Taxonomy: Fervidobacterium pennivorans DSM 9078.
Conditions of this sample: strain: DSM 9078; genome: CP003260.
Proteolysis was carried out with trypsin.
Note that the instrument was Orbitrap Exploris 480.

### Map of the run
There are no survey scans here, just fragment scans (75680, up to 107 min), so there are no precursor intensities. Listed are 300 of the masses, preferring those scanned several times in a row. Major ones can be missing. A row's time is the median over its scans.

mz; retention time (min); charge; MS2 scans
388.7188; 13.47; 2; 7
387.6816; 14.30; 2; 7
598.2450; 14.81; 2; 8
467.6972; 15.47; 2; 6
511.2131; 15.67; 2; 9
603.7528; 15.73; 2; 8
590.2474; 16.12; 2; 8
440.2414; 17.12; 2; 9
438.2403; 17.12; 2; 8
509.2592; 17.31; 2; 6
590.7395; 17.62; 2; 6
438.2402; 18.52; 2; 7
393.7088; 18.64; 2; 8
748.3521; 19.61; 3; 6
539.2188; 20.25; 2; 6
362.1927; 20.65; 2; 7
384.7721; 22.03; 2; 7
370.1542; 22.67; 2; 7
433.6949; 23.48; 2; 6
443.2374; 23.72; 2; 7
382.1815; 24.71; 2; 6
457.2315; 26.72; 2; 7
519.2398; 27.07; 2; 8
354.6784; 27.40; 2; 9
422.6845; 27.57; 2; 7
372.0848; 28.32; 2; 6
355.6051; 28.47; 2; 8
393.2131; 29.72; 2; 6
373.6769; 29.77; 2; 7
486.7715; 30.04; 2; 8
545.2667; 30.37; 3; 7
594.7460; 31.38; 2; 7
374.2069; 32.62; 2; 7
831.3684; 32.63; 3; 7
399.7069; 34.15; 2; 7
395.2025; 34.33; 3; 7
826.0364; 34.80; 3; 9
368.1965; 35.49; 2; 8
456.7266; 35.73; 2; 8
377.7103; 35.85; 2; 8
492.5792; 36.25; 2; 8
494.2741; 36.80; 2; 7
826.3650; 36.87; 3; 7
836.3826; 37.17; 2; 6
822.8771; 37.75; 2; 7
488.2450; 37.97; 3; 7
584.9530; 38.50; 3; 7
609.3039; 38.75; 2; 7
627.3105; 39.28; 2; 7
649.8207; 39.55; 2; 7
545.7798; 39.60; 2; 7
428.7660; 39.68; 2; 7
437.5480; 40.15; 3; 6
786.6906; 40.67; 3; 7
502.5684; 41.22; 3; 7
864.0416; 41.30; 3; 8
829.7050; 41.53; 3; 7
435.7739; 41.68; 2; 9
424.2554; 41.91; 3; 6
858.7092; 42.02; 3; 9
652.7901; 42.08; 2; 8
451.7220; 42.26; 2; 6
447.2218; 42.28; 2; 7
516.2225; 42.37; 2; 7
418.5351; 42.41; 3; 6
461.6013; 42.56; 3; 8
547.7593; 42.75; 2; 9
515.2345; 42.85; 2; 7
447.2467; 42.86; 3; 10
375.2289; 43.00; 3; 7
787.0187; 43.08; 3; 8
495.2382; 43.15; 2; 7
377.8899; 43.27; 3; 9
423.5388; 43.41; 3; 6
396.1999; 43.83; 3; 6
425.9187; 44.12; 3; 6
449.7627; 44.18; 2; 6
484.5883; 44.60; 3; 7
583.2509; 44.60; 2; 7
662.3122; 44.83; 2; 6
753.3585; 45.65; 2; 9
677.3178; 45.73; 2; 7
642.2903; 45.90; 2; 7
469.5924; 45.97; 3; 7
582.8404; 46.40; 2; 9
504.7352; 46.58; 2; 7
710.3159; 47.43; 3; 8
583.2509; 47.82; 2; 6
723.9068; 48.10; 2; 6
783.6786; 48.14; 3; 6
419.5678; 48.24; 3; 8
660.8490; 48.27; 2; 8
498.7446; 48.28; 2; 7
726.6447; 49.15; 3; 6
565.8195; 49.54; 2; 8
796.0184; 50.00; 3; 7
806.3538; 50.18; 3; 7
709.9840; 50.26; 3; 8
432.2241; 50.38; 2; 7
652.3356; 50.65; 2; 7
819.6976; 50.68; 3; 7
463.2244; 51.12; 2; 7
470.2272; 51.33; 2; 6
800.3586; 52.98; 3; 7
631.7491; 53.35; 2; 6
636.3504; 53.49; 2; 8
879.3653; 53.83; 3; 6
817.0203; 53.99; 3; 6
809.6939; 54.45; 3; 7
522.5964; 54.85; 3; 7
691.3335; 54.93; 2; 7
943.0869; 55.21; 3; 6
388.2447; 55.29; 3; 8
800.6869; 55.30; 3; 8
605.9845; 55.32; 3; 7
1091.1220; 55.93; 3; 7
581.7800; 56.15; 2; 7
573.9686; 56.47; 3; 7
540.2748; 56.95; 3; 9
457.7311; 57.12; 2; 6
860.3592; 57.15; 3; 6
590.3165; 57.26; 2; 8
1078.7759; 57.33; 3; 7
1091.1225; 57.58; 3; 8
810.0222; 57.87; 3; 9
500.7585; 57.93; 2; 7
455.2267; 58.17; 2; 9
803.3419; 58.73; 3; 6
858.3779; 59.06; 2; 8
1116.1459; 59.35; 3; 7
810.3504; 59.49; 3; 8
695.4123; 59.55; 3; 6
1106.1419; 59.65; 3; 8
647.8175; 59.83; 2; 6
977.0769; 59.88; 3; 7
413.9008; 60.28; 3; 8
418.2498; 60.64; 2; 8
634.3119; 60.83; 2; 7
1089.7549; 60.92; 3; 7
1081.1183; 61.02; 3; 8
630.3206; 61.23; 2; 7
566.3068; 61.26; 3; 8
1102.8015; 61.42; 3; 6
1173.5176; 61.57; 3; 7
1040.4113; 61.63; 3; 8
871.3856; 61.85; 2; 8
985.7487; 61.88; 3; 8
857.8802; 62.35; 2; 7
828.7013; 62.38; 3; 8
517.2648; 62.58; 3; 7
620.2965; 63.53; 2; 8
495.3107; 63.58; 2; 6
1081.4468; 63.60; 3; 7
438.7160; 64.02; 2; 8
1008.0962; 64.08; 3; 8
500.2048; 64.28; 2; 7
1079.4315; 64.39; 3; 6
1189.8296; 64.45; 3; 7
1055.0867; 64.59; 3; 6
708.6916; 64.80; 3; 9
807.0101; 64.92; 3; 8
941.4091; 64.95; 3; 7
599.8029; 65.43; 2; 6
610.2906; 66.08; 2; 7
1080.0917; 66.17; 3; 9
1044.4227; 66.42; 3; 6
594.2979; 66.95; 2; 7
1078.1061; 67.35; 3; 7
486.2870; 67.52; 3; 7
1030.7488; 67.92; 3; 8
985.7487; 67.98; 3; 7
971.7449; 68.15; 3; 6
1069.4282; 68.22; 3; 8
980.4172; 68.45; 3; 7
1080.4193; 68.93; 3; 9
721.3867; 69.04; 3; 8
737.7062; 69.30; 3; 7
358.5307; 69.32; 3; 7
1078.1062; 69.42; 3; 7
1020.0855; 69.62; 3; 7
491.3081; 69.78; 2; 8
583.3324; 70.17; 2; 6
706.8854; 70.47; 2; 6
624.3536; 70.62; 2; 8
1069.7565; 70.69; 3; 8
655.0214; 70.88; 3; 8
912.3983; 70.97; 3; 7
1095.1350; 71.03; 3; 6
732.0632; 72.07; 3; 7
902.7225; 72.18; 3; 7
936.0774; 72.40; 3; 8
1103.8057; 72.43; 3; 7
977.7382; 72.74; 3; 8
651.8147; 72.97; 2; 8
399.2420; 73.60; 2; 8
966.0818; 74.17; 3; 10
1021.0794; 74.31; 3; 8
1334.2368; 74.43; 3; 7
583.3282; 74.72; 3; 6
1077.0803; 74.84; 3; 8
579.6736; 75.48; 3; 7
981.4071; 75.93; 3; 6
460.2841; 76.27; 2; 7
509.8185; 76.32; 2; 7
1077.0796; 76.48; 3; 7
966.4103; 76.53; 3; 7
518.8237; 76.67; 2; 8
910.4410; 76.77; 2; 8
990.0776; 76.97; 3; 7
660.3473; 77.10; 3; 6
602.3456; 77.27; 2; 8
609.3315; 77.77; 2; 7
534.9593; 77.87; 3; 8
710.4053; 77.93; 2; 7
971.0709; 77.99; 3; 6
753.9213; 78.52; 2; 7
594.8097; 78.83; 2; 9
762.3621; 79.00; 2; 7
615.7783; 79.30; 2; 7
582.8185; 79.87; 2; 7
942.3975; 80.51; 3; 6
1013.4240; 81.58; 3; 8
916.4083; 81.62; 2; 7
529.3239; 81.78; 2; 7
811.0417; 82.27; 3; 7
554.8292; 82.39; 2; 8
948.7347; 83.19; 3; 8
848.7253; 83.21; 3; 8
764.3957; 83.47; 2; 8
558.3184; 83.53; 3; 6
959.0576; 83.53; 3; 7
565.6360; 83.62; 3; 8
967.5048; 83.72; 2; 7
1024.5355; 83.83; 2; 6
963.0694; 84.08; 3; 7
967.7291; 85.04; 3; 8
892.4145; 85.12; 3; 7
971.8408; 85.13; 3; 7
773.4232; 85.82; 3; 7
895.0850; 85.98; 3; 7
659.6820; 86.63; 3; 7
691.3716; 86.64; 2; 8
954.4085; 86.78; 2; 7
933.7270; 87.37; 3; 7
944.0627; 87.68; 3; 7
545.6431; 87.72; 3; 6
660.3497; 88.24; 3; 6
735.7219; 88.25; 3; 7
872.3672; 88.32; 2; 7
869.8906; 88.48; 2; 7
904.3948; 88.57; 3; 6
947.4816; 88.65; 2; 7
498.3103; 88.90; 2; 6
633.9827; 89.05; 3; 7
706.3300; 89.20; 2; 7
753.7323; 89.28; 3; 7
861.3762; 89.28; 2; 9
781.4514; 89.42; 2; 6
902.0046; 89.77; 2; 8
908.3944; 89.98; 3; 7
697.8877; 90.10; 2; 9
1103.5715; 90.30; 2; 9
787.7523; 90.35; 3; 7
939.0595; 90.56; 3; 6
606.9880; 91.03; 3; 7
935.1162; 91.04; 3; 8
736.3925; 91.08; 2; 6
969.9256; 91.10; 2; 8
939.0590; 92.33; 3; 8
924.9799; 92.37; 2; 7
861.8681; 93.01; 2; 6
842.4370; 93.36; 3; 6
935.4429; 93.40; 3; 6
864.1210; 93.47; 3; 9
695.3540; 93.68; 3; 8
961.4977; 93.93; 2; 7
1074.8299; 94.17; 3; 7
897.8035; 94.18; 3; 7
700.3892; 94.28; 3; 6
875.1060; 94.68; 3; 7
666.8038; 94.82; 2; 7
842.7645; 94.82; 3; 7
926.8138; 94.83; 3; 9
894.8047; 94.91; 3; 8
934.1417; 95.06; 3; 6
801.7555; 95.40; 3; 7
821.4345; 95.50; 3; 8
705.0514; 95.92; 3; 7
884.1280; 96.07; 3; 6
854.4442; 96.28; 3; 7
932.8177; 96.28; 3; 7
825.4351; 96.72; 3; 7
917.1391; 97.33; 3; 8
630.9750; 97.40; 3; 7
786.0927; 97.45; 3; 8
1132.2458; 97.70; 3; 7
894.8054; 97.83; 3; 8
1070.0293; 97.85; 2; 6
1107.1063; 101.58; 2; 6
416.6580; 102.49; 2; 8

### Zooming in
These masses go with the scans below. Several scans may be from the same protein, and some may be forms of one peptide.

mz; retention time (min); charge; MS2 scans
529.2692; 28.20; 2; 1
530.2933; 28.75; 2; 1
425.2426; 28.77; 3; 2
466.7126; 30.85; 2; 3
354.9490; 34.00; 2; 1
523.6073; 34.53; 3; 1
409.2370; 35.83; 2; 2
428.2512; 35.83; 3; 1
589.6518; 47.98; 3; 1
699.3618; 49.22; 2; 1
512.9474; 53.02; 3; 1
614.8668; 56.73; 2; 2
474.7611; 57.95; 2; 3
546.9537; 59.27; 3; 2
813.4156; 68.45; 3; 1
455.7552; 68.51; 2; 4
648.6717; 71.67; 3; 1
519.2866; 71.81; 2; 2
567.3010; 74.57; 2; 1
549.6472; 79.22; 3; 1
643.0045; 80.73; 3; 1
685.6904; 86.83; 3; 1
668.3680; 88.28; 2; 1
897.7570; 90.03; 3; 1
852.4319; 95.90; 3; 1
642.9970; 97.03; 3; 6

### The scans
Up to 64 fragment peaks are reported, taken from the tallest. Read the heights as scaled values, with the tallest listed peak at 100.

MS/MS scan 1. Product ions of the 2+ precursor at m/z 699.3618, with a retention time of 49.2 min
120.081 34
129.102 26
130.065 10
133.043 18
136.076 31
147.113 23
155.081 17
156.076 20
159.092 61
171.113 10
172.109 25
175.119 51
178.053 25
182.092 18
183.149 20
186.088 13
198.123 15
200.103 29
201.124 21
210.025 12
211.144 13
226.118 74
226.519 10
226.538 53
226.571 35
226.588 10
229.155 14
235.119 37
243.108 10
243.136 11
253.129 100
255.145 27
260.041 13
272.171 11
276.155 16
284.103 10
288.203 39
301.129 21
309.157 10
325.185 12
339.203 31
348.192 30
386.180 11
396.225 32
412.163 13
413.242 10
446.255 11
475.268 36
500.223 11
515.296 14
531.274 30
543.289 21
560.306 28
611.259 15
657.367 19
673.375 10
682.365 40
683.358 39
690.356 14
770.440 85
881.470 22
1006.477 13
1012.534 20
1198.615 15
Peptide: QAWNQPINAVEK
Probability: 0.99
Next best: -
Identified fragments:
ion	m/z
y1-H2O	129.102
y1	147.113
immonium W	159.092
a2	172.109
b2-H2O	182.092
b2	200.103
y2	276.155
internal PIN	325.185
internal QPI	339.203
b3	386.180
internal PINA	396.225
y4	446.255
b4	500.223
y5	560.306
b5-NH3	611.259
y6	673.375
prec-H2O++	690.356
y7	770.440
y8-NH3	881.470
b9-NH3	1006.477
y9	1012.534
y10	1198.615

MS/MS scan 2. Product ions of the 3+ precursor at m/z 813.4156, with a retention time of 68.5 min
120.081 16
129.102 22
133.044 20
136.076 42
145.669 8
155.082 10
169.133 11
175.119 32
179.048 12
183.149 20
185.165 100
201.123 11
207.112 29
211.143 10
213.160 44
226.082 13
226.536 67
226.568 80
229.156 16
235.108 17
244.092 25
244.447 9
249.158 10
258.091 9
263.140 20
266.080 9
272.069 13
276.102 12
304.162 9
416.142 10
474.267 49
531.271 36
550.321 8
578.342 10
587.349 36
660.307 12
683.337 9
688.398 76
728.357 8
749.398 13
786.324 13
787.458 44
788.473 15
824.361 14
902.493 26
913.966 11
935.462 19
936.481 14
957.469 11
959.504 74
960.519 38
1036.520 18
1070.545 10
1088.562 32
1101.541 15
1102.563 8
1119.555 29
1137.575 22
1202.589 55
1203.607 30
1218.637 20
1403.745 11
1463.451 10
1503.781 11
Peptide: VIAQAEHWTTVNEGDVTIGIER
Probability: 0.99
Next best: -
Identified fragments:
ion	m/z
y1	175.119
a2	185.165
internal TV	201.123
b2	213.160
internal NE-H2O	226.082
internal NE	244.092
y2	304.162
internal NEGD	416.142
y4	474.267
y5	587.349
y6	688.398
b7	749.398
y7	787.458
y8	902.493
y16++	913.966
b8	935.462
y9	959.504
b9	1036.520
y10-H2O	1070.545
y10	1088.562
b10-H2O	1119.555
b10	1137.575
y11	1202.589
b11-H2O	1218.637
y14	1503.781

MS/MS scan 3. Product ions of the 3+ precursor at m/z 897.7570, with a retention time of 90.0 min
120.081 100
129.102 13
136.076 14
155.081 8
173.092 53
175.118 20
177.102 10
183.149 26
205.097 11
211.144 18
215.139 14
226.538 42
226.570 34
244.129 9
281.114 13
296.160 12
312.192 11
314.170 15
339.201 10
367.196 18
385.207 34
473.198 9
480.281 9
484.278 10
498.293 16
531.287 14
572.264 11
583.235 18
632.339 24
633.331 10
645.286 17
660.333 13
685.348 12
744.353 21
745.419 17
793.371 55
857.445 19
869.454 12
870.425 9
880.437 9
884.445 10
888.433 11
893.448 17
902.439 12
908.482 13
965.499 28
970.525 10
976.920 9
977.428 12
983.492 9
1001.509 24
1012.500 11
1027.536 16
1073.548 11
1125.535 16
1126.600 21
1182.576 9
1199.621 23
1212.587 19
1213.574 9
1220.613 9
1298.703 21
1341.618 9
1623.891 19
Peptide: HKELDFVFGFEESC[Carbamidomethyl]GYLTGDLAR as its M+1 isotope
Probability: 0.99
Next best: -
Identified fragments:
ion	m/z
immonium F	120.081
immonium Y	136.076
y1	175.118
y5	531.287
y6	632.339
y7	745.419
b7	869.454
y8	908.482
y9	965.499
b9	1073.548
y10	1125.535
y11	1212.587
b10	1220.613
y12	1341.618

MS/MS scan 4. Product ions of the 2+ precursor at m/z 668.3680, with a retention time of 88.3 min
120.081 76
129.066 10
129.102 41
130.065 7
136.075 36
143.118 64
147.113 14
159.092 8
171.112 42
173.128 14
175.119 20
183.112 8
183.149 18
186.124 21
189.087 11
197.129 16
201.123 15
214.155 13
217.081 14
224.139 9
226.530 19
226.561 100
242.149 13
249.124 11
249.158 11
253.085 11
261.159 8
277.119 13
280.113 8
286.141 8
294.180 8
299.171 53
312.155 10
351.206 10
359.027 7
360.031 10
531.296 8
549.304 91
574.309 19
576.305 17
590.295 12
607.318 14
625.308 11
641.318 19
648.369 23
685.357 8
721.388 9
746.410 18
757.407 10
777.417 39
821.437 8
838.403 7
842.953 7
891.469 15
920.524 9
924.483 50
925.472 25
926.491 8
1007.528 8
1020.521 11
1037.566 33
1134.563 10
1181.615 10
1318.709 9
Peptide: GIQLFEVPTGFK
Probability: 0.99
Next best: -
Identified fragments:
ion	m/z
immonium F	120.081
y1-H2O	129.102
a2	143.118
y1	147.113
b2	171.112
internal VP	197.129
internal IQ-CO	214.155
internal IQ	242.149
internal FE-CO	249.124
internal LF	261.159
internal FE	277.119
y2	294.180
b3	299.171
y3	351.206
y5-H2O	531.296
y5	549.304
y10-H2O++	574.309
y6	648.369
y7	777.417
y8	924.483
y9	1037.566

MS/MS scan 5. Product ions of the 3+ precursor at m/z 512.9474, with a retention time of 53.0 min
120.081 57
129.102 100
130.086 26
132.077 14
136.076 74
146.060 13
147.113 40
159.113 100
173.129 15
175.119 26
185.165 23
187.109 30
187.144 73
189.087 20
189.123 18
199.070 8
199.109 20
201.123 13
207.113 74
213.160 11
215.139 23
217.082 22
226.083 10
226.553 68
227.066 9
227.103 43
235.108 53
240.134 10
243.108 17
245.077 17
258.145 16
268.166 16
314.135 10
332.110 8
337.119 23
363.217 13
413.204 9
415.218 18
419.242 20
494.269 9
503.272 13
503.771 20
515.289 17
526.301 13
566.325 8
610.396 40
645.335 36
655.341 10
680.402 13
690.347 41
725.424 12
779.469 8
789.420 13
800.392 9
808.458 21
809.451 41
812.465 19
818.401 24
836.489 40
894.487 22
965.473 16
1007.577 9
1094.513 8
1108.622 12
Peptide: SVNQTLDVYEKLK
Probability: 0.99
Next best: -
Identified fragments:
ion	m/z
y1-H2O	129.102
y1-NH3	130.086
immonium Y	136.076
y1	147.113
a2	159.113
b2	187.109
y5	680.402
y6	779.469
y7	894.487
y8	1007.577
y9	1108.622

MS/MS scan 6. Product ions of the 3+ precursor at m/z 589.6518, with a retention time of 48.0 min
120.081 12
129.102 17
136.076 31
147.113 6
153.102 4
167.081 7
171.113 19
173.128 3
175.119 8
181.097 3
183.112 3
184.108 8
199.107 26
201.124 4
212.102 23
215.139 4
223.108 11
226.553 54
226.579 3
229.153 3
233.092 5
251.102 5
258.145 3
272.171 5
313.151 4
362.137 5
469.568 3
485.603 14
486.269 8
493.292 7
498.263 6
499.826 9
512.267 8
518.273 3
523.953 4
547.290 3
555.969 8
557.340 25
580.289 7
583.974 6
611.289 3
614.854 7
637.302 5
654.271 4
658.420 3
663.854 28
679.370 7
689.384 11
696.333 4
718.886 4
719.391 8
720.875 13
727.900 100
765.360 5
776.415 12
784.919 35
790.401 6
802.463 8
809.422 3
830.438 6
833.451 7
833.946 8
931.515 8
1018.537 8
Peptide: TPNPEDDRALELLRK
Probability: 0.99
Next best: -
Identified fragments:
ion	m/z
y1-H2O	129.102
y1	147.113
a2	171.113
b2-H2O	181.097
internal PN-CO	184.108
b2	199.107
internal PN	212.102
b3	313.151
y12+++	485.603
y8++	499.826
y14+++	555.969
y9++	557.340
prec-NH3+++	583.974
y10++	614.854
b6	654.271
y5	658.420
y11++	679.370
y12-NH3++	719.391
y12++	727.900
y13-NH3++	776.415
y13++	784.919
y14++	833.451
y14++ isotope	833.946

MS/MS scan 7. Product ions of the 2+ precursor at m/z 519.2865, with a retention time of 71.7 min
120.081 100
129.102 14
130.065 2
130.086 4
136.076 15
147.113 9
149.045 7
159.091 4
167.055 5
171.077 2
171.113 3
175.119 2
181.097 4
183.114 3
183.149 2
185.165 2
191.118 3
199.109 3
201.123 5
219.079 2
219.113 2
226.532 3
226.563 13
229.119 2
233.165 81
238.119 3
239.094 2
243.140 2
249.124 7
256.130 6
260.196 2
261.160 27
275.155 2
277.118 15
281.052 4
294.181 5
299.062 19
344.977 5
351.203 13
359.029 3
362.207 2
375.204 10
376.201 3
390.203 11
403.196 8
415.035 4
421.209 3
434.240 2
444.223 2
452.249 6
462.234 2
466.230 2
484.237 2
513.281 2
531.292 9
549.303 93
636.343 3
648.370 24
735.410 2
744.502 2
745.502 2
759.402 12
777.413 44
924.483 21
Compared with scan 4, the neutral mass is about 298.16 Da lighter. Recurring here: that scan's y1, y2, y3, y5, y6, y7 and y8.
Peptide: LFEVPTGFK
Probability: 0.99
Next best: -
Identified fragments:
ion	m/z
immonium F	120.081
y1-H2O	129.102
y1-NH3	130.086
y1	147.113
internal PT-CO	171.113
internal PT-H2O	181.097
internal PT	199.109
internal EV-CO	201.123
internal EV	229.119
a2	233.165
internal PTG-H2O	238.119
internal FE-CO	249.124
internal PTG	256.130
b2	261.160
y5++	275.155
internal FE	277.118
y2	294.181
y3	351.203
a3	362.207
b3	390.203
internal PTGF	403.196
y4-H2O	434.240
y4	452.249
y5-H2O	531.292
y5	549.303
y6	648.370
y7-H2O	759.402
y7	777.413
y8	924.483

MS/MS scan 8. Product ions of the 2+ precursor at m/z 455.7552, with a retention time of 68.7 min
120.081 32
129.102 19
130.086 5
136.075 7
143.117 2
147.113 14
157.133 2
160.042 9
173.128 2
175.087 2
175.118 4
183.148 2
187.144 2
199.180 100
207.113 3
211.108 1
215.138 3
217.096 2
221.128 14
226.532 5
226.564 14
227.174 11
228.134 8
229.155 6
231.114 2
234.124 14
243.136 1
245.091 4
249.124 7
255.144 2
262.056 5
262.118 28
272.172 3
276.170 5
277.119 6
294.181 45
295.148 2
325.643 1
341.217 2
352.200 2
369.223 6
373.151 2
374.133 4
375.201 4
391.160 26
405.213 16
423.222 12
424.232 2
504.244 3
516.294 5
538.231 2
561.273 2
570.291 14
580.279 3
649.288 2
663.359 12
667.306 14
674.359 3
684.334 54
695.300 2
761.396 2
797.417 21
Peptide: LINFEFK
Probability: 0.99
Next best: -
Identified fragments:
ion	m/z
immonium F	120.081
y1-H2O	129.102
y1-NH3	130.086
y1	147.113
a2	199.180
b2	227.174
internal IN	228.134
internal NF-CO	234.124
internal FE-CO	249.124
internal NF	262.118
y2-H2O	276.170
internal FE	277.119
y2	294.181
b3	341.217
internal NFE-H2O	373.151
internal INF	375.201
internal NFE	391.160
y3-H2O	405.213
y3	423.222
internal INFE	504.244
internal NFEF	538.231
y4	570.291
y5-NH3	667.306
y5	684.334
y6	797.417

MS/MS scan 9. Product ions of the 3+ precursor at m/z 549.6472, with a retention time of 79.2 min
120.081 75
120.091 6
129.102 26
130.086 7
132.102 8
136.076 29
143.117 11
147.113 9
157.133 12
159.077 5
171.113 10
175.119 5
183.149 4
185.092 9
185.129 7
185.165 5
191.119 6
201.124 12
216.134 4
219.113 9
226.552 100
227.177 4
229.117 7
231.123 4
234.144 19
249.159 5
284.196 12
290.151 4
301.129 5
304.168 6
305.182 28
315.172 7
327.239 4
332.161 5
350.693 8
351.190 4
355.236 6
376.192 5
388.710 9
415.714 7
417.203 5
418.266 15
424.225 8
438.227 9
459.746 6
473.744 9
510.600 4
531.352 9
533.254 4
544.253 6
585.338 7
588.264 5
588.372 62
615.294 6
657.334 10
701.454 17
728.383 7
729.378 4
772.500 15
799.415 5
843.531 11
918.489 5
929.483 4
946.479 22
Peptide: DKHYIFAAIGLIASK
Probability: 0.99
Next best: -
Identified fragments:
ion	m/z
immonium F	120.081
y1-H2O	129.102
y1-NH3	130.086
immonium Y	136.076
internal IG-CO	143.117
y1	147.113
internal AI-CO	157.133
internal AS	159.077
internal IG	171.113
internal AI	185.129
internal FA-CO	191.119
y4-NH3++	201.124
a2	216.134
internal FA	219.113
internal LI	227.177
y2	234.144
internal IGL	284.196
internal FAA	290.151
internal HY	301.129
y3	305.182
internal AIGL	355.236
y4	418.266
internal YIF	424.225
b7++	438.227
b8++	473.744
y5	531.352
b4	544.253
y6	588.372
b5	657.334
y7	701.454
y8	772.500
y9	843.531
a8	918.489
b8	946.479

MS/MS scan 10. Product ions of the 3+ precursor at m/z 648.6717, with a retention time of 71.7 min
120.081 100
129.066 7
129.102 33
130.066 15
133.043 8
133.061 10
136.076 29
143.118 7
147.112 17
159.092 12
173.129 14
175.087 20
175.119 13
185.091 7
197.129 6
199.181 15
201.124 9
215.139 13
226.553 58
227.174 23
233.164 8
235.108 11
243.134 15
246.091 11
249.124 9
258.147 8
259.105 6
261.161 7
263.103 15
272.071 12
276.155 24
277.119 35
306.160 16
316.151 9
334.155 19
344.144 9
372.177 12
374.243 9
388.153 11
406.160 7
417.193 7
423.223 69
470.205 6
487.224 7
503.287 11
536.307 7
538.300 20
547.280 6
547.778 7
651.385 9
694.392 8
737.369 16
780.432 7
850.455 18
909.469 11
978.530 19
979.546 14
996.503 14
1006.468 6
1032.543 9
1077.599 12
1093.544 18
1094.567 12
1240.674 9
Peptide: LHPM[Oxidation]ELLPSEEISLYR as its M+1 isotope
Probability: 0.95
Next best: -
Identified fragments:
ion	m/z
immonium Y	136.076
y1	175.119
y4	538.300
y9++	547.280
y9++ isotope	547.778
y5	651.385
b6	737.369
y6	780.432
b7	850.455
y7	909.469
y8	996.503
y9	1093.544

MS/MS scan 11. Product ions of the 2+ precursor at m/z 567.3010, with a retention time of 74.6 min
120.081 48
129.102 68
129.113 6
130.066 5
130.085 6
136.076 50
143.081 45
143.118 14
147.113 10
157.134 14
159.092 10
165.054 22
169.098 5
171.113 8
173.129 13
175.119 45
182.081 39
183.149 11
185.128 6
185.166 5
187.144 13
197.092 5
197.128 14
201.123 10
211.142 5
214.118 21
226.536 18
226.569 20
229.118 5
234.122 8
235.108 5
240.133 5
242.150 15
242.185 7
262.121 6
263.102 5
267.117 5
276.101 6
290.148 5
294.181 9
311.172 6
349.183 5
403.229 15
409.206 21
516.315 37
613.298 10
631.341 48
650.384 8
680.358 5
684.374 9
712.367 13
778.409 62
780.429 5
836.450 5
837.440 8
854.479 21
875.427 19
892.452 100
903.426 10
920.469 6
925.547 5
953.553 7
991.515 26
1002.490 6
Peptide: AAVNFDLLDR
Probability: 0.99
Next best: -
Identified fragments:
ion	m/z
immonium F	120.081
immonium R	129.113
b2	143.081
internal AV-CO	143.118
internal AV	171.113
y1	175.119
internal DL-CO	201.123
internal VN	214.118
internal DL	229.118
internal FD-CO	235.108
b3	242.150
internal FD	263.102
y2	290.148
y3	403.229
y4	516.315
y5	631.341
y6	778.409
y7-NH3	875.427
y7	892.452
y8	991.515

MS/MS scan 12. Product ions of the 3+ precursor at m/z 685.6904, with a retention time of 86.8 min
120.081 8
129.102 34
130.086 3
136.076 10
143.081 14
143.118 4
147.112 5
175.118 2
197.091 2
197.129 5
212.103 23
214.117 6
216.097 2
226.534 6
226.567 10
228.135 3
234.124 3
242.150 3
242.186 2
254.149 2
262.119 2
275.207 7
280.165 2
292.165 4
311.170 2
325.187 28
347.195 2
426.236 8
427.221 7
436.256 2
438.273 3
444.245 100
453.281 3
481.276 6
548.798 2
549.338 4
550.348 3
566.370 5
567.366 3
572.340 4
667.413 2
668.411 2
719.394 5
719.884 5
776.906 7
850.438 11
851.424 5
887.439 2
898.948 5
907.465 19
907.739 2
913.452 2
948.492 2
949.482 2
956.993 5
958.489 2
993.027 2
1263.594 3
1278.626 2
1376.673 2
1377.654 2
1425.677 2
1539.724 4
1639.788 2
Peptide: AAVNFDLLDRMEELYKK
Probability: 0.99
Next best: -
Identified fragments:
ion	m/z
immonium F	120.081
y1-H2O	129.102
y1-NH3	130.086
immonium Y	136.076
b2	143.081
y1	147.112
b3	242.150
y2	275.207
y3	438.273
y8++	548.798
y11++	719.394
y12++	776.906
y13++	850.438
y14-NH3++	898.948
y14++	907.465
y15-NH3++	948.492
y15++	956.993

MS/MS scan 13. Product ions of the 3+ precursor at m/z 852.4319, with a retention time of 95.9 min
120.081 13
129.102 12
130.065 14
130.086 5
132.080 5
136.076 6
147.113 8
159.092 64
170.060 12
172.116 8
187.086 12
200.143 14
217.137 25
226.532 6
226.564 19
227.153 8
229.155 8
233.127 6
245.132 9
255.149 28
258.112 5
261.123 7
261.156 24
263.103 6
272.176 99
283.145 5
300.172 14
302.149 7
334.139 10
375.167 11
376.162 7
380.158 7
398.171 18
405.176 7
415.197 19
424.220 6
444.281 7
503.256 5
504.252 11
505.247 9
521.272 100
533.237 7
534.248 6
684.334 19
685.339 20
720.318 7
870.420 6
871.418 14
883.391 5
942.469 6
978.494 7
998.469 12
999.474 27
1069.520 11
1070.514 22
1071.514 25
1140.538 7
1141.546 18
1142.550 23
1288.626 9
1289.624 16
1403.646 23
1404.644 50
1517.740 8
Peptide: MLGAEVIEVTEQIEHNGNFPTVK
Probability: 0.60
Next best: none of these (0.40)
Identified fragments:
ion	m/z
immonium F	120.081
y1-H2O	129.102
y1-NH3	130.086
y1	147.113
a2	217.137
y2-NH3	229.155
b2	245.132
y4	444.281
y10	1142.550
Another precursor seems to contribute: WIDFAAGAWYPYNK (2+, m/z 851.41): y2 261.156, b2 300.172, b3 415.197, y3 424.220, y4 521.272, y5 684.334, y8 998.469

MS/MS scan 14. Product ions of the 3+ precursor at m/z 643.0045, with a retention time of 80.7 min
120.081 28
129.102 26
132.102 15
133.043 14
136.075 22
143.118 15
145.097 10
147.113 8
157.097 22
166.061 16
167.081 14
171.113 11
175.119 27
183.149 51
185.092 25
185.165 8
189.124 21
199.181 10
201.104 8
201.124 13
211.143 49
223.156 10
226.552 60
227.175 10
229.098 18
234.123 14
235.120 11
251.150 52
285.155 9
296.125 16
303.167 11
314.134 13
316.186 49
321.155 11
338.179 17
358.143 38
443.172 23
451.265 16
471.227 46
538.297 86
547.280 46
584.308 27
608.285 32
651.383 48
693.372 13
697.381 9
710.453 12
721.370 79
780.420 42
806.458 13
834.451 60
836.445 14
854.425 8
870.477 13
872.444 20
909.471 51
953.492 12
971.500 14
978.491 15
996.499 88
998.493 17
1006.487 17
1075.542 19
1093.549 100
Peptide: LHPMELLPSEEISLYR
Probability: 0.99
Next best: -
Identified fragments:
ion	m/z
immonium Y	136.075
internal PS-CO	157.097
internal PS-H2O	167.081
y1	175.119
internal LP-CO	183.149
internal PS	185.092
internal LL-CO	199.181
internal PM-CO	201.104
internal IS	201.124
internal LP	211.143
a2	223.156
internal LL	227.175
internal PM	229.098
internal HP	235.120
b2	251.150
internal PSE-H2O	296.125
internal PSE	314.134
y2-NH3	321.155
y2	338.179
internal PME	358.143
y3	451.265
internal PMEL	471.227
y4	538.297
y9++	547.280
internal PMELL	584.308
b5	608.285
y5	651.383
a6	693.372
b6	721.370
y6	780.420
a7	806.458
b7	834.451
y7	909.471
y8-H2O	978.491
y8	996.499
y9-H2O	1075.542
y9	1093.549

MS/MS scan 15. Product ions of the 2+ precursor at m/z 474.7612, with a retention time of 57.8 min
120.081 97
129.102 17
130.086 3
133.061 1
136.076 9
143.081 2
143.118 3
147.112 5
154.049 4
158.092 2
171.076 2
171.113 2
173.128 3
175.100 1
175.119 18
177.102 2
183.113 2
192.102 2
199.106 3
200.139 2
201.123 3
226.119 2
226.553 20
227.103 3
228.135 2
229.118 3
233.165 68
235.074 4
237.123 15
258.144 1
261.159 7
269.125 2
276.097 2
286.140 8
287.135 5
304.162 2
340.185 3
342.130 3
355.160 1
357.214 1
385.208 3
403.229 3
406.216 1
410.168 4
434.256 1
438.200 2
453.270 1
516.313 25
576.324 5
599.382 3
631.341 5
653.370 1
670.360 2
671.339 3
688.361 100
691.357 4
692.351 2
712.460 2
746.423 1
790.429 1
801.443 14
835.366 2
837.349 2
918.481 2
Peptide: FIGDLVER
Probability: 0.99
Next best: -
Identified fragments:
ion	m/z
immonium F	120.081
internal IG-CO	143.118
y1-NH3	158.092
internal IG	171.113
y1	175.119
internal DL-CO	201.123
internal DL	229.118
a2	233.165
b2	261.159
internal IGD	286.140
y2-NH3	287.135
y2	304.162
internal GDLV	385.208
y3	403.229
y4	516.313
y5	631.341
y6-NH3	671.339
y6	688.361
y7	801.443

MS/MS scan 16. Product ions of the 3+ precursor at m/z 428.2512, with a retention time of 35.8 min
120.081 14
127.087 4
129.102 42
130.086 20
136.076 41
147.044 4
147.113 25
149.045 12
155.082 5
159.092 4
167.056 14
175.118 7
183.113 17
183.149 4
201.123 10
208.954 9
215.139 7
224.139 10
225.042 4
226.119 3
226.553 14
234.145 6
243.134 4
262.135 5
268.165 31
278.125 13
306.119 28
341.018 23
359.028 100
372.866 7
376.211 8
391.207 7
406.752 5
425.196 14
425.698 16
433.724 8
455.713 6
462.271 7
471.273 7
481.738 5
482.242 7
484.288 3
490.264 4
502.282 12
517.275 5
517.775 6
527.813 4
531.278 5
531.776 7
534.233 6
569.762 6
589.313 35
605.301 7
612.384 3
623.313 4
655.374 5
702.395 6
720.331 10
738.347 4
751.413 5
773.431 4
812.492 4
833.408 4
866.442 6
Peptide: EVLESLKHLSK
Probability: 0.90
Next best: -
Identified fragments:
ion	m/z
y1-H2O	129.102
y1-NH3	130.086
y1	147.113
a2	201.123
y2	234.145
y7++	406.752
y8-H2O++	462.271
y8++	471.273
y4	484.288
y9++	527.813
y5	612.384
y7	812.492

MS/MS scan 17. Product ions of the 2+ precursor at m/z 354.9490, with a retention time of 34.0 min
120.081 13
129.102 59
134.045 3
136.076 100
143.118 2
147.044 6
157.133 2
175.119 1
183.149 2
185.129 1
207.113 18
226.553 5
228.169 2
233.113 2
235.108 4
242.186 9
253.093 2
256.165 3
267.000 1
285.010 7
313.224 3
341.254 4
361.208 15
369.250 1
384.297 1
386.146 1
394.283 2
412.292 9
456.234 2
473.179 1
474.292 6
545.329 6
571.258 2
Peptide: not identified

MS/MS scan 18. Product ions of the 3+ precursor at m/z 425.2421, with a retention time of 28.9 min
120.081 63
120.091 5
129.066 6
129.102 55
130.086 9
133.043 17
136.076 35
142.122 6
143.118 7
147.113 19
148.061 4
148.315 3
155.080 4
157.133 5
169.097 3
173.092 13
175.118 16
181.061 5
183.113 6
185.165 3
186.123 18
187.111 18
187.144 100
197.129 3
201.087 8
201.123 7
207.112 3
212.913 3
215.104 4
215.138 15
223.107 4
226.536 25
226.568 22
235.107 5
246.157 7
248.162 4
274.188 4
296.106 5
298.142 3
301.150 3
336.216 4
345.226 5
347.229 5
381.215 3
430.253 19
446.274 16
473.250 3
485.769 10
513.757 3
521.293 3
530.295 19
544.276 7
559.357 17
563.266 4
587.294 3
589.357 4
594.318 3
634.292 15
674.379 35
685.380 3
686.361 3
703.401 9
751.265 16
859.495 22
Peptide: TIAEGKDLTAVR
Probability: 0.99
Next best: -
Identified fragments:
ion	m/z
y1	175.118
a2	187.144
b2-H2O	197.129
b2	215.138
y2	274.188
internal GKD	301.150
y3	345.226
y8++	430.253
y4	446.274
y9-H2O++	485.769
y10-H2O++	521.293
y10++	530.295
y5	559.357
y6	674.379
y8	859.495

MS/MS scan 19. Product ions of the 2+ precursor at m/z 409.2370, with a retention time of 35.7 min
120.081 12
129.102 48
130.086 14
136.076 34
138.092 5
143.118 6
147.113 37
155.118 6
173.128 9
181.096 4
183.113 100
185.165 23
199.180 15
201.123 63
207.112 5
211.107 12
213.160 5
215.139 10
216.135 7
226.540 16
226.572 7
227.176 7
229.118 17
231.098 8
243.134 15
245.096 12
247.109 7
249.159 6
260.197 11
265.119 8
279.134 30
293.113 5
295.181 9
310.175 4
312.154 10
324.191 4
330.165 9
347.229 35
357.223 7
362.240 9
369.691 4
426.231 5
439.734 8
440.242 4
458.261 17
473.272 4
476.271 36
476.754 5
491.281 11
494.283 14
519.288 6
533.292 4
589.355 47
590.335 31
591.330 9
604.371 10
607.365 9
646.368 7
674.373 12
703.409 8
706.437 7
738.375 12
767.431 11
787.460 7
Relative to scan 16, the neutral mass is about 465.27 Da lighter. Recurring here: scan 16's y1. Moved by the same mass, divided by the ion's charge: scan 16's y7 to 347.229 (y3 here), y9++ to 295.181 (y5++ here).
Peptide: EVLESLK
Probability: 0.98
Next best: -
Identified fragments:
ion	m/z
y1-H2O	129.102
y1-NH3	130.086
y1	147.113
a2	201.123
b2-H2O	211.107
b2	229.118
y2	260.197
y5++	295.181
internal LES-H2O	312.154
b3-H2O	324.191
internal LES	330.165
y3	347.229
y4-H2O	458.261
y4	476.271
y5	589.355

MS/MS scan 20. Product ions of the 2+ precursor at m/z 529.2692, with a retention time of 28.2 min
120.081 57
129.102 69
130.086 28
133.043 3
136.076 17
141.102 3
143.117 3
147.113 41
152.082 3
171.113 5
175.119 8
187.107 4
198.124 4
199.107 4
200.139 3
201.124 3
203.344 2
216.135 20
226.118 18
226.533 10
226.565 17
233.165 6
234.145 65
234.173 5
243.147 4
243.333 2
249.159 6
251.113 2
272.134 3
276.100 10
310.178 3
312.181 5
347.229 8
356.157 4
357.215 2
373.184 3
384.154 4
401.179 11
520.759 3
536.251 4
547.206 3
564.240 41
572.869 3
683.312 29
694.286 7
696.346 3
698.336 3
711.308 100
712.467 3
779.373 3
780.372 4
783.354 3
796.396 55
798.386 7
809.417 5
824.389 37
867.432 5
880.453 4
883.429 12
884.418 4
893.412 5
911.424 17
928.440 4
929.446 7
Peptide: RDEYFISK
Probability: 0.99
Next best: -
Identified fragments:
ion	m/z
immonium F	120.081
y1-H2O	129.102
y1-NH3	130.086
immonium Y	136.076
y1	147.113
internal IS	201.124
y2-H2O	216.135
y2	234.145
b2	272.134
y3	347.229
b5++	356.157
a3	373.184
b3-NH3	384.154
b3	401.179
prec-NH3++	520.759
b4	564.240
a5	683.312
b5-NH3	694.286
b5	711.308
a6	796.396
b6	824.389
a7	883.429
b7-H2O	893.412
b7	911.424

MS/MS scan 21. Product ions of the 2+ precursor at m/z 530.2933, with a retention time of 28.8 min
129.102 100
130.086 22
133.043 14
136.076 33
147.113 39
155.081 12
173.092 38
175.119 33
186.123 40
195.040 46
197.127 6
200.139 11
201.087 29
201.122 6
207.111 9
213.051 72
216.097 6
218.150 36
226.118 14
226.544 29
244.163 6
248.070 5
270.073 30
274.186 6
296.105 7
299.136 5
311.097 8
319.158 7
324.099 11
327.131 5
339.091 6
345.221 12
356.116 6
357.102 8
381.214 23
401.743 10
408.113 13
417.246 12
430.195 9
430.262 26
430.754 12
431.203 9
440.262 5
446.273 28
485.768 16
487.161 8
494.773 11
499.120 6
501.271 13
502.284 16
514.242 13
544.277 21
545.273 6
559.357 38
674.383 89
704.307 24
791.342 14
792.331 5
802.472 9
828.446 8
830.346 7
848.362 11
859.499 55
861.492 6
Compared with scan 18, this peptide measures about 214.13 Da lighter. Shared peaks include scan 18's y1, y2, y3, y4, y5, y6 and y8.
Peptide: AEGKDLTAVR
Probability: 0.99
Next best: -
Identified fragments:
ion	m/z
a2	173.092
y1	175.119
b2	201.087
y2	274.186
y3	345.221
y7++	401.743
internal EGKD	430.195
y4	446.273
y9-H2O++	485.768
y9++	494.773
y5	559.357
y6	674.383
y7	802.472
y8	859.499

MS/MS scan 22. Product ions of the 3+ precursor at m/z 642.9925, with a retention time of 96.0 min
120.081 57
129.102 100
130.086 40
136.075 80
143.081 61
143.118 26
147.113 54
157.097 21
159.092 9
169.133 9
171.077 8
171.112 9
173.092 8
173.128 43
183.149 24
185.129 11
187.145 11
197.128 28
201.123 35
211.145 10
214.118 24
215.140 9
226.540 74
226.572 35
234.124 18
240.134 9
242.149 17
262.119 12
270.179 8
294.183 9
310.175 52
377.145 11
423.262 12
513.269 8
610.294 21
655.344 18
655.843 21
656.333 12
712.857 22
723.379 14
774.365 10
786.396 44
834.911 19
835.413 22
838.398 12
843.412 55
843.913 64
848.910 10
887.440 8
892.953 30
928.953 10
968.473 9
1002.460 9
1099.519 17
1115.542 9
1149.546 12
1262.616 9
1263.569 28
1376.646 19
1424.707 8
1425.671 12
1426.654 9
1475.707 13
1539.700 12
Compared with scan 12, the neutral mass is about 128.09 Da lighter. The peaks in common include scan 12's b2, b3 and y1. Shifted by that mass, divided by the ion's charge: scan 12's y3 to 310.175 (y2 here), y11++ to 655.344 (y10++ here), y12++ to 712.857 (y11++ here), y13++ to 786.396 (y12++ here), y14++ to 843.412 (y13++ here).
Peptide: AAVNFDLLDRMEELYK
Probability: 0.99
Next best: -
Identified fragments:
ion	m/z
immonium F	120.081
y1-H2O	129.102
y1-NH3	130.086
immonium Y	136.075
b2	143.081
y1	147.113
b3	242.149
y2	310.175
internal NFD	377.145
y3	423.262
y10++	655.344
y10++ isotope	655.843
y11++	712.857
y12++	786.396
y13++	843.412
y13++ isotope	843.913
y14++	892.953
y11	1424.707

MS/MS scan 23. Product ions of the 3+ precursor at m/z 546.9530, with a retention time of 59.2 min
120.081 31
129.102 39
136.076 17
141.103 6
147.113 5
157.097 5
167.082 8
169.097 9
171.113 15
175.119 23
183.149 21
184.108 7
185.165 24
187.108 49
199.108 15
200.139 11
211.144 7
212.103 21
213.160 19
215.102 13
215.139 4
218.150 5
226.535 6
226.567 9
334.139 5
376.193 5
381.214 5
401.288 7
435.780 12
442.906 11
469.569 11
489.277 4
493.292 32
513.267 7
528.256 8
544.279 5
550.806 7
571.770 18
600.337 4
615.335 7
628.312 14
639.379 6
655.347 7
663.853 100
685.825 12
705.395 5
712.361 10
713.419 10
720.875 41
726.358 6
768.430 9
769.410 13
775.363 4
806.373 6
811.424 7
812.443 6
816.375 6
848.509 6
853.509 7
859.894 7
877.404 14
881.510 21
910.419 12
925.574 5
Against scan 6, the neutral mass is about 128.10 Da lighter. Shared peaks include scan 6's b2. Moved by the same mass, divided by the ion's charge: that scan's y8++ to 435.780 (y7++ here), y9++ to 493.292 (y8++ here), y10++ to 550.806 (y9++ here), y12++ to 663.853 (y11++ here), y12+++ to 442.906 (y11+++ here).
Peptide: TPNPEDDRALELLR
Probability: 0.99
Next best: -
Identified fragments:
ion	m/z
a2	171.113
y1	175.119
b2	199.108
y3	401.288
y7++	435.780
y11+++	442.906
y8++	493.292
y13+++	513.267
y9++	550.806
y11-NH3++	655.347
y11++	663.853
y12-NH3++	712.361
y12++	720.875
Another precursor seems to contribute: DVAFDYYAK (2+, m/z 546.26): y1 147.113, b2 215.102, y2 218.150, y3 381.214, y4 544.279, y6 806.373, y7 877.404

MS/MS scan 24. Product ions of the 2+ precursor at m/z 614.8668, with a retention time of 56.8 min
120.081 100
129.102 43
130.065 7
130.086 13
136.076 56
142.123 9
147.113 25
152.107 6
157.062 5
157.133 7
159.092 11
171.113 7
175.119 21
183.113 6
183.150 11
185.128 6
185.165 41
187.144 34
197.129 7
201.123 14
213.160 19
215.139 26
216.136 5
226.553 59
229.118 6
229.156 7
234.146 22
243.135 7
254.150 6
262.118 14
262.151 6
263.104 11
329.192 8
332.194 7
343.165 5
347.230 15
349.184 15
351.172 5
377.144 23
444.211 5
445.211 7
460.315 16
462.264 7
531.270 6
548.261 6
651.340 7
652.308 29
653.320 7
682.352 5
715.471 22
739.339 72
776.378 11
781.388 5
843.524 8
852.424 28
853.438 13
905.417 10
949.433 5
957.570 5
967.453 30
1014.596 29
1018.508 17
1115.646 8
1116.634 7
Peptide: LTGNQVGVLLSK
Probability: 0.99
Next best: -
Identified fragments:
ion	m/z
y1-H2O	129.102
y1-NH3	130.086
y1	147.113
a2	187.144
b2-H2O	197.129
b2	215.139
y2-H2O	216.136
y2	234.146
b3-H2O	254.150
y3	347.230
y4	460.315
b7-NH3	653.320
y7	715.471
y8	843.524
y9	957.570
y10	1014.596
y11	1115.646

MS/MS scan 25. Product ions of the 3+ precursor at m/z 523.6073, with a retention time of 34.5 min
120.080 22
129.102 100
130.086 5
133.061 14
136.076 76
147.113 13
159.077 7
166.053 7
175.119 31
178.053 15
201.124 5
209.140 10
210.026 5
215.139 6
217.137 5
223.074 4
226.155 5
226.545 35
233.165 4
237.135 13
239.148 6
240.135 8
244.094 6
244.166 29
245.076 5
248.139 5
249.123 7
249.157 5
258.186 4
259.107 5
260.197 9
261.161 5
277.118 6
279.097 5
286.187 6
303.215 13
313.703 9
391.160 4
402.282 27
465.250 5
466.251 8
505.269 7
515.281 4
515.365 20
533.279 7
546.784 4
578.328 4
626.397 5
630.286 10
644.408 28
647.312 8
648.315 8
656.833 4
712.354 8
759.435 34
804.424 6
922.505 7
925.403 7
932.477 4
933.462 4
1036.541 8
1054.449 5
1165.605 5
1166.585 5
Peptide: KQFENYDELVKR
Probability: 0.99
Next best: -
Identified fragments:
ion	m/z
b2-H2O++	120.080
immonium Y	136.076
y1	175.119
b2-H2O	239.148
b2-NH3	240.135
internal EN	244.094
internal DE	245.076
internal FE-CO	249.123
y4++	258.186
internal FE-H2O	259.107
internal FE	277.118
internal YD	279.097
y2-NH3	286.187
y2	303.215
y5-H2O++	313.703
internal FEN	391.160
y3	402.282
y4	515.365
b4	533.279
y5-H2O	626.397
b5-NH3	630.286
y5	644.408
b5	647.312
y10-NH3++	648.315
y10++	656.833
y11-NH3++	712.354
y6	759.435
y7	922.505
b7	925.403
y8	1036.541
b8	1054.449

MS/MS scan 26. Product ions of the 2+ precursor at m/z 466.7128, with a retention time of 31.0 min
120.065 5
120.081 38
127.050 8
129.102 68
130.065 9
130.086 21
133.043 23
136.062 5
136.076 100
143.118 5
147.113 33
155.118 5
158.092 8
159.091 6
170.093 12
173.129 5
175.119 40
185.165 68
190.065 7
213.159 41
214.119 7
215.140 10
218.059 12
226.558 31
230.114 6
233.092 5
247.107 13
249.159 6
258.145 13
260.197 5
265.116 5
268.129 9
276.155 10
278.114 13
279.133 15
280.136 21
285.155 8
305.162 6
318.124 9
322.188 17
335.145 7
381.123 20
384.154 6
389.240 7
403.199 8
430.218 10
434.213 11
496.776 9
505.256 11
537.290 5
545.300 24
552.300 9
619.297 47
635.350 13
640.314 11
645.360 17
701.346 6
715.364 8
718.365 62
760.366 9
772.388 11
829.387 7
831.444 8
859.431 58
Peptide: C[Carbamidomethyl]GYYLEK
Probability: 0.99
Next best: -
Identified fragments:
ion	m/z
y1-H2O	129.102
y1-NH3	130.086
a1	133.043
immonium Y	136.076
y1	147.113
a2	190.065
b2	218.059
y2-H2O	258.145
y2	276.155
b3	381.123
internal GYY	384.154
y3	389.240
y4	552.300
y5	715.364
y6	772.388

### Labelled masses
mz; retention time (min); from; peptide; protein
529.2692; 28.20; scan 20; RDEYFISK; DNA mismatch repair protein MutL (H9UES6)
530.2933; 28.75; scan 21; AEGKDLTAVR; DNA mismatch repair protein MutL (H9UES6)
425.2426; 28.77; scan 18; TIAEGKDLTAVR; DNA mismatch repair protein MutL (H9UES6)
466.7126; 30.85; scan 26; C[Carbamidomethyl]GYYLEK; Phosphomannomutase (H9UA64)
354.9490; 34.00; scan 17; unknown; -
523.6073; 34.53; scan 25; KQFENYDELVKR; DNA mismatch repair protein MutL (H9UES6)
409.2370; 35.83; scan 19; EVLESLK; DNA mismatch repair protein MutL (H9UES6)
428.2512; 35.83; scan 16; EVLESLKHLSK; DNA mismatch repair protein MutL (H9UES6)
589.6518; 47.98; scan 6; TPNPEDDRALELLRK; Phosphomannomutase (H9UA64)
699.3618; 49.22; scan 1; QAWNQPINAVEK; Phosphomannomutase (H9UA64)
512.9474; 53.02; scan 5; SVNQTLDVYEKLK; Phosphomannomutase (H9UA64)
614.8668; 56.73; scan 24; LTGNQVGVLLSK; Phosphomannomutase (H9UA64)
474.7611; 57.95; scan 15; FIGDLVER; Phosphomannomutase (H9UA64)
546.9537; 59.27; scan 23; TPNPEDDRALELLR; Phosphomannomutase (H9UA64)
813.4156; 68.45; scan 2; VIAQAEHWTTVNEGDVTIGIER; DNA mismatch repair protein MutL (H9UES6)
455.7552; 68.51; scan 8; LINFEFK; Phosphomannomutase (H9UA64)
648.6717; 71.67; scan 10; LHPM[Oxidation]ELLPSEEISLYR as its M+1 isotope; DNA mismatch repair protein MutL (H9UES6)
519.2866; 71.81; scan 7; LFEVPTGFK; Phosphomannomutase (H9UA64)
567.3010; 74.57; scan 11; AAVNFDLLDR; Phosphomannomutase (H9UA64)
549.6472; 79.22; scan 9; DKHYIFAAIGLIASK; DNA mismatch repair protein MutL (H9UES6)
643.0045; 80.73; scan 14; LHPMELLPSEEISLYR; DNA mismatch repair protein MutL (H9UES6)
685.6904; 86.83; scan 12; AAVNFDLLDRMEELYKK; Phosphomannomutase (H9UA64)
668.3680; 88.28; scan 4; GIQLFEVPTGFK; Phosphomannomutase (H9UA64)
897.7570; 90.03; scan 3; HKELDFVFGFEESC[Carbamidomethyl]GYLTGDLAR as its M+1 isotope; Phosphomannomutase (H9UA64)
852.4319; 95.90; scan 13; MLGAEVIEVTEQIEHNGNFPTVK (uncertain); Phosphomannomutase (H9UA64), if the peptide is right
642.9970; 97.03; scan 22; AAVNFDLLDRMEELYK; Phosphomannomutase (H9UA64)

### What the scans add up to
- Scans 1, 3, 4, 5, 6, 7, 8, 11, 12, 15, 22, 23, 24 and 26: 14 peptides of Phosphomannomutase (Ferpe_0261, H9UA64). These scans cover residues 133-144, 215-229, 258-269, 303-345 and 359-402 of its 483 residues. Scan 13 may belong here too.
- Scans 2, 9, 10, 14, 16, 18, 19, 20, 21 and 25: 9 peptides of DNA mismatch repair protein MutL (Ferpe_1971, H9UES6). These scans cover residues 28-49, 310-321, 330-337, 365-376 and 393-434 of its 451 residues.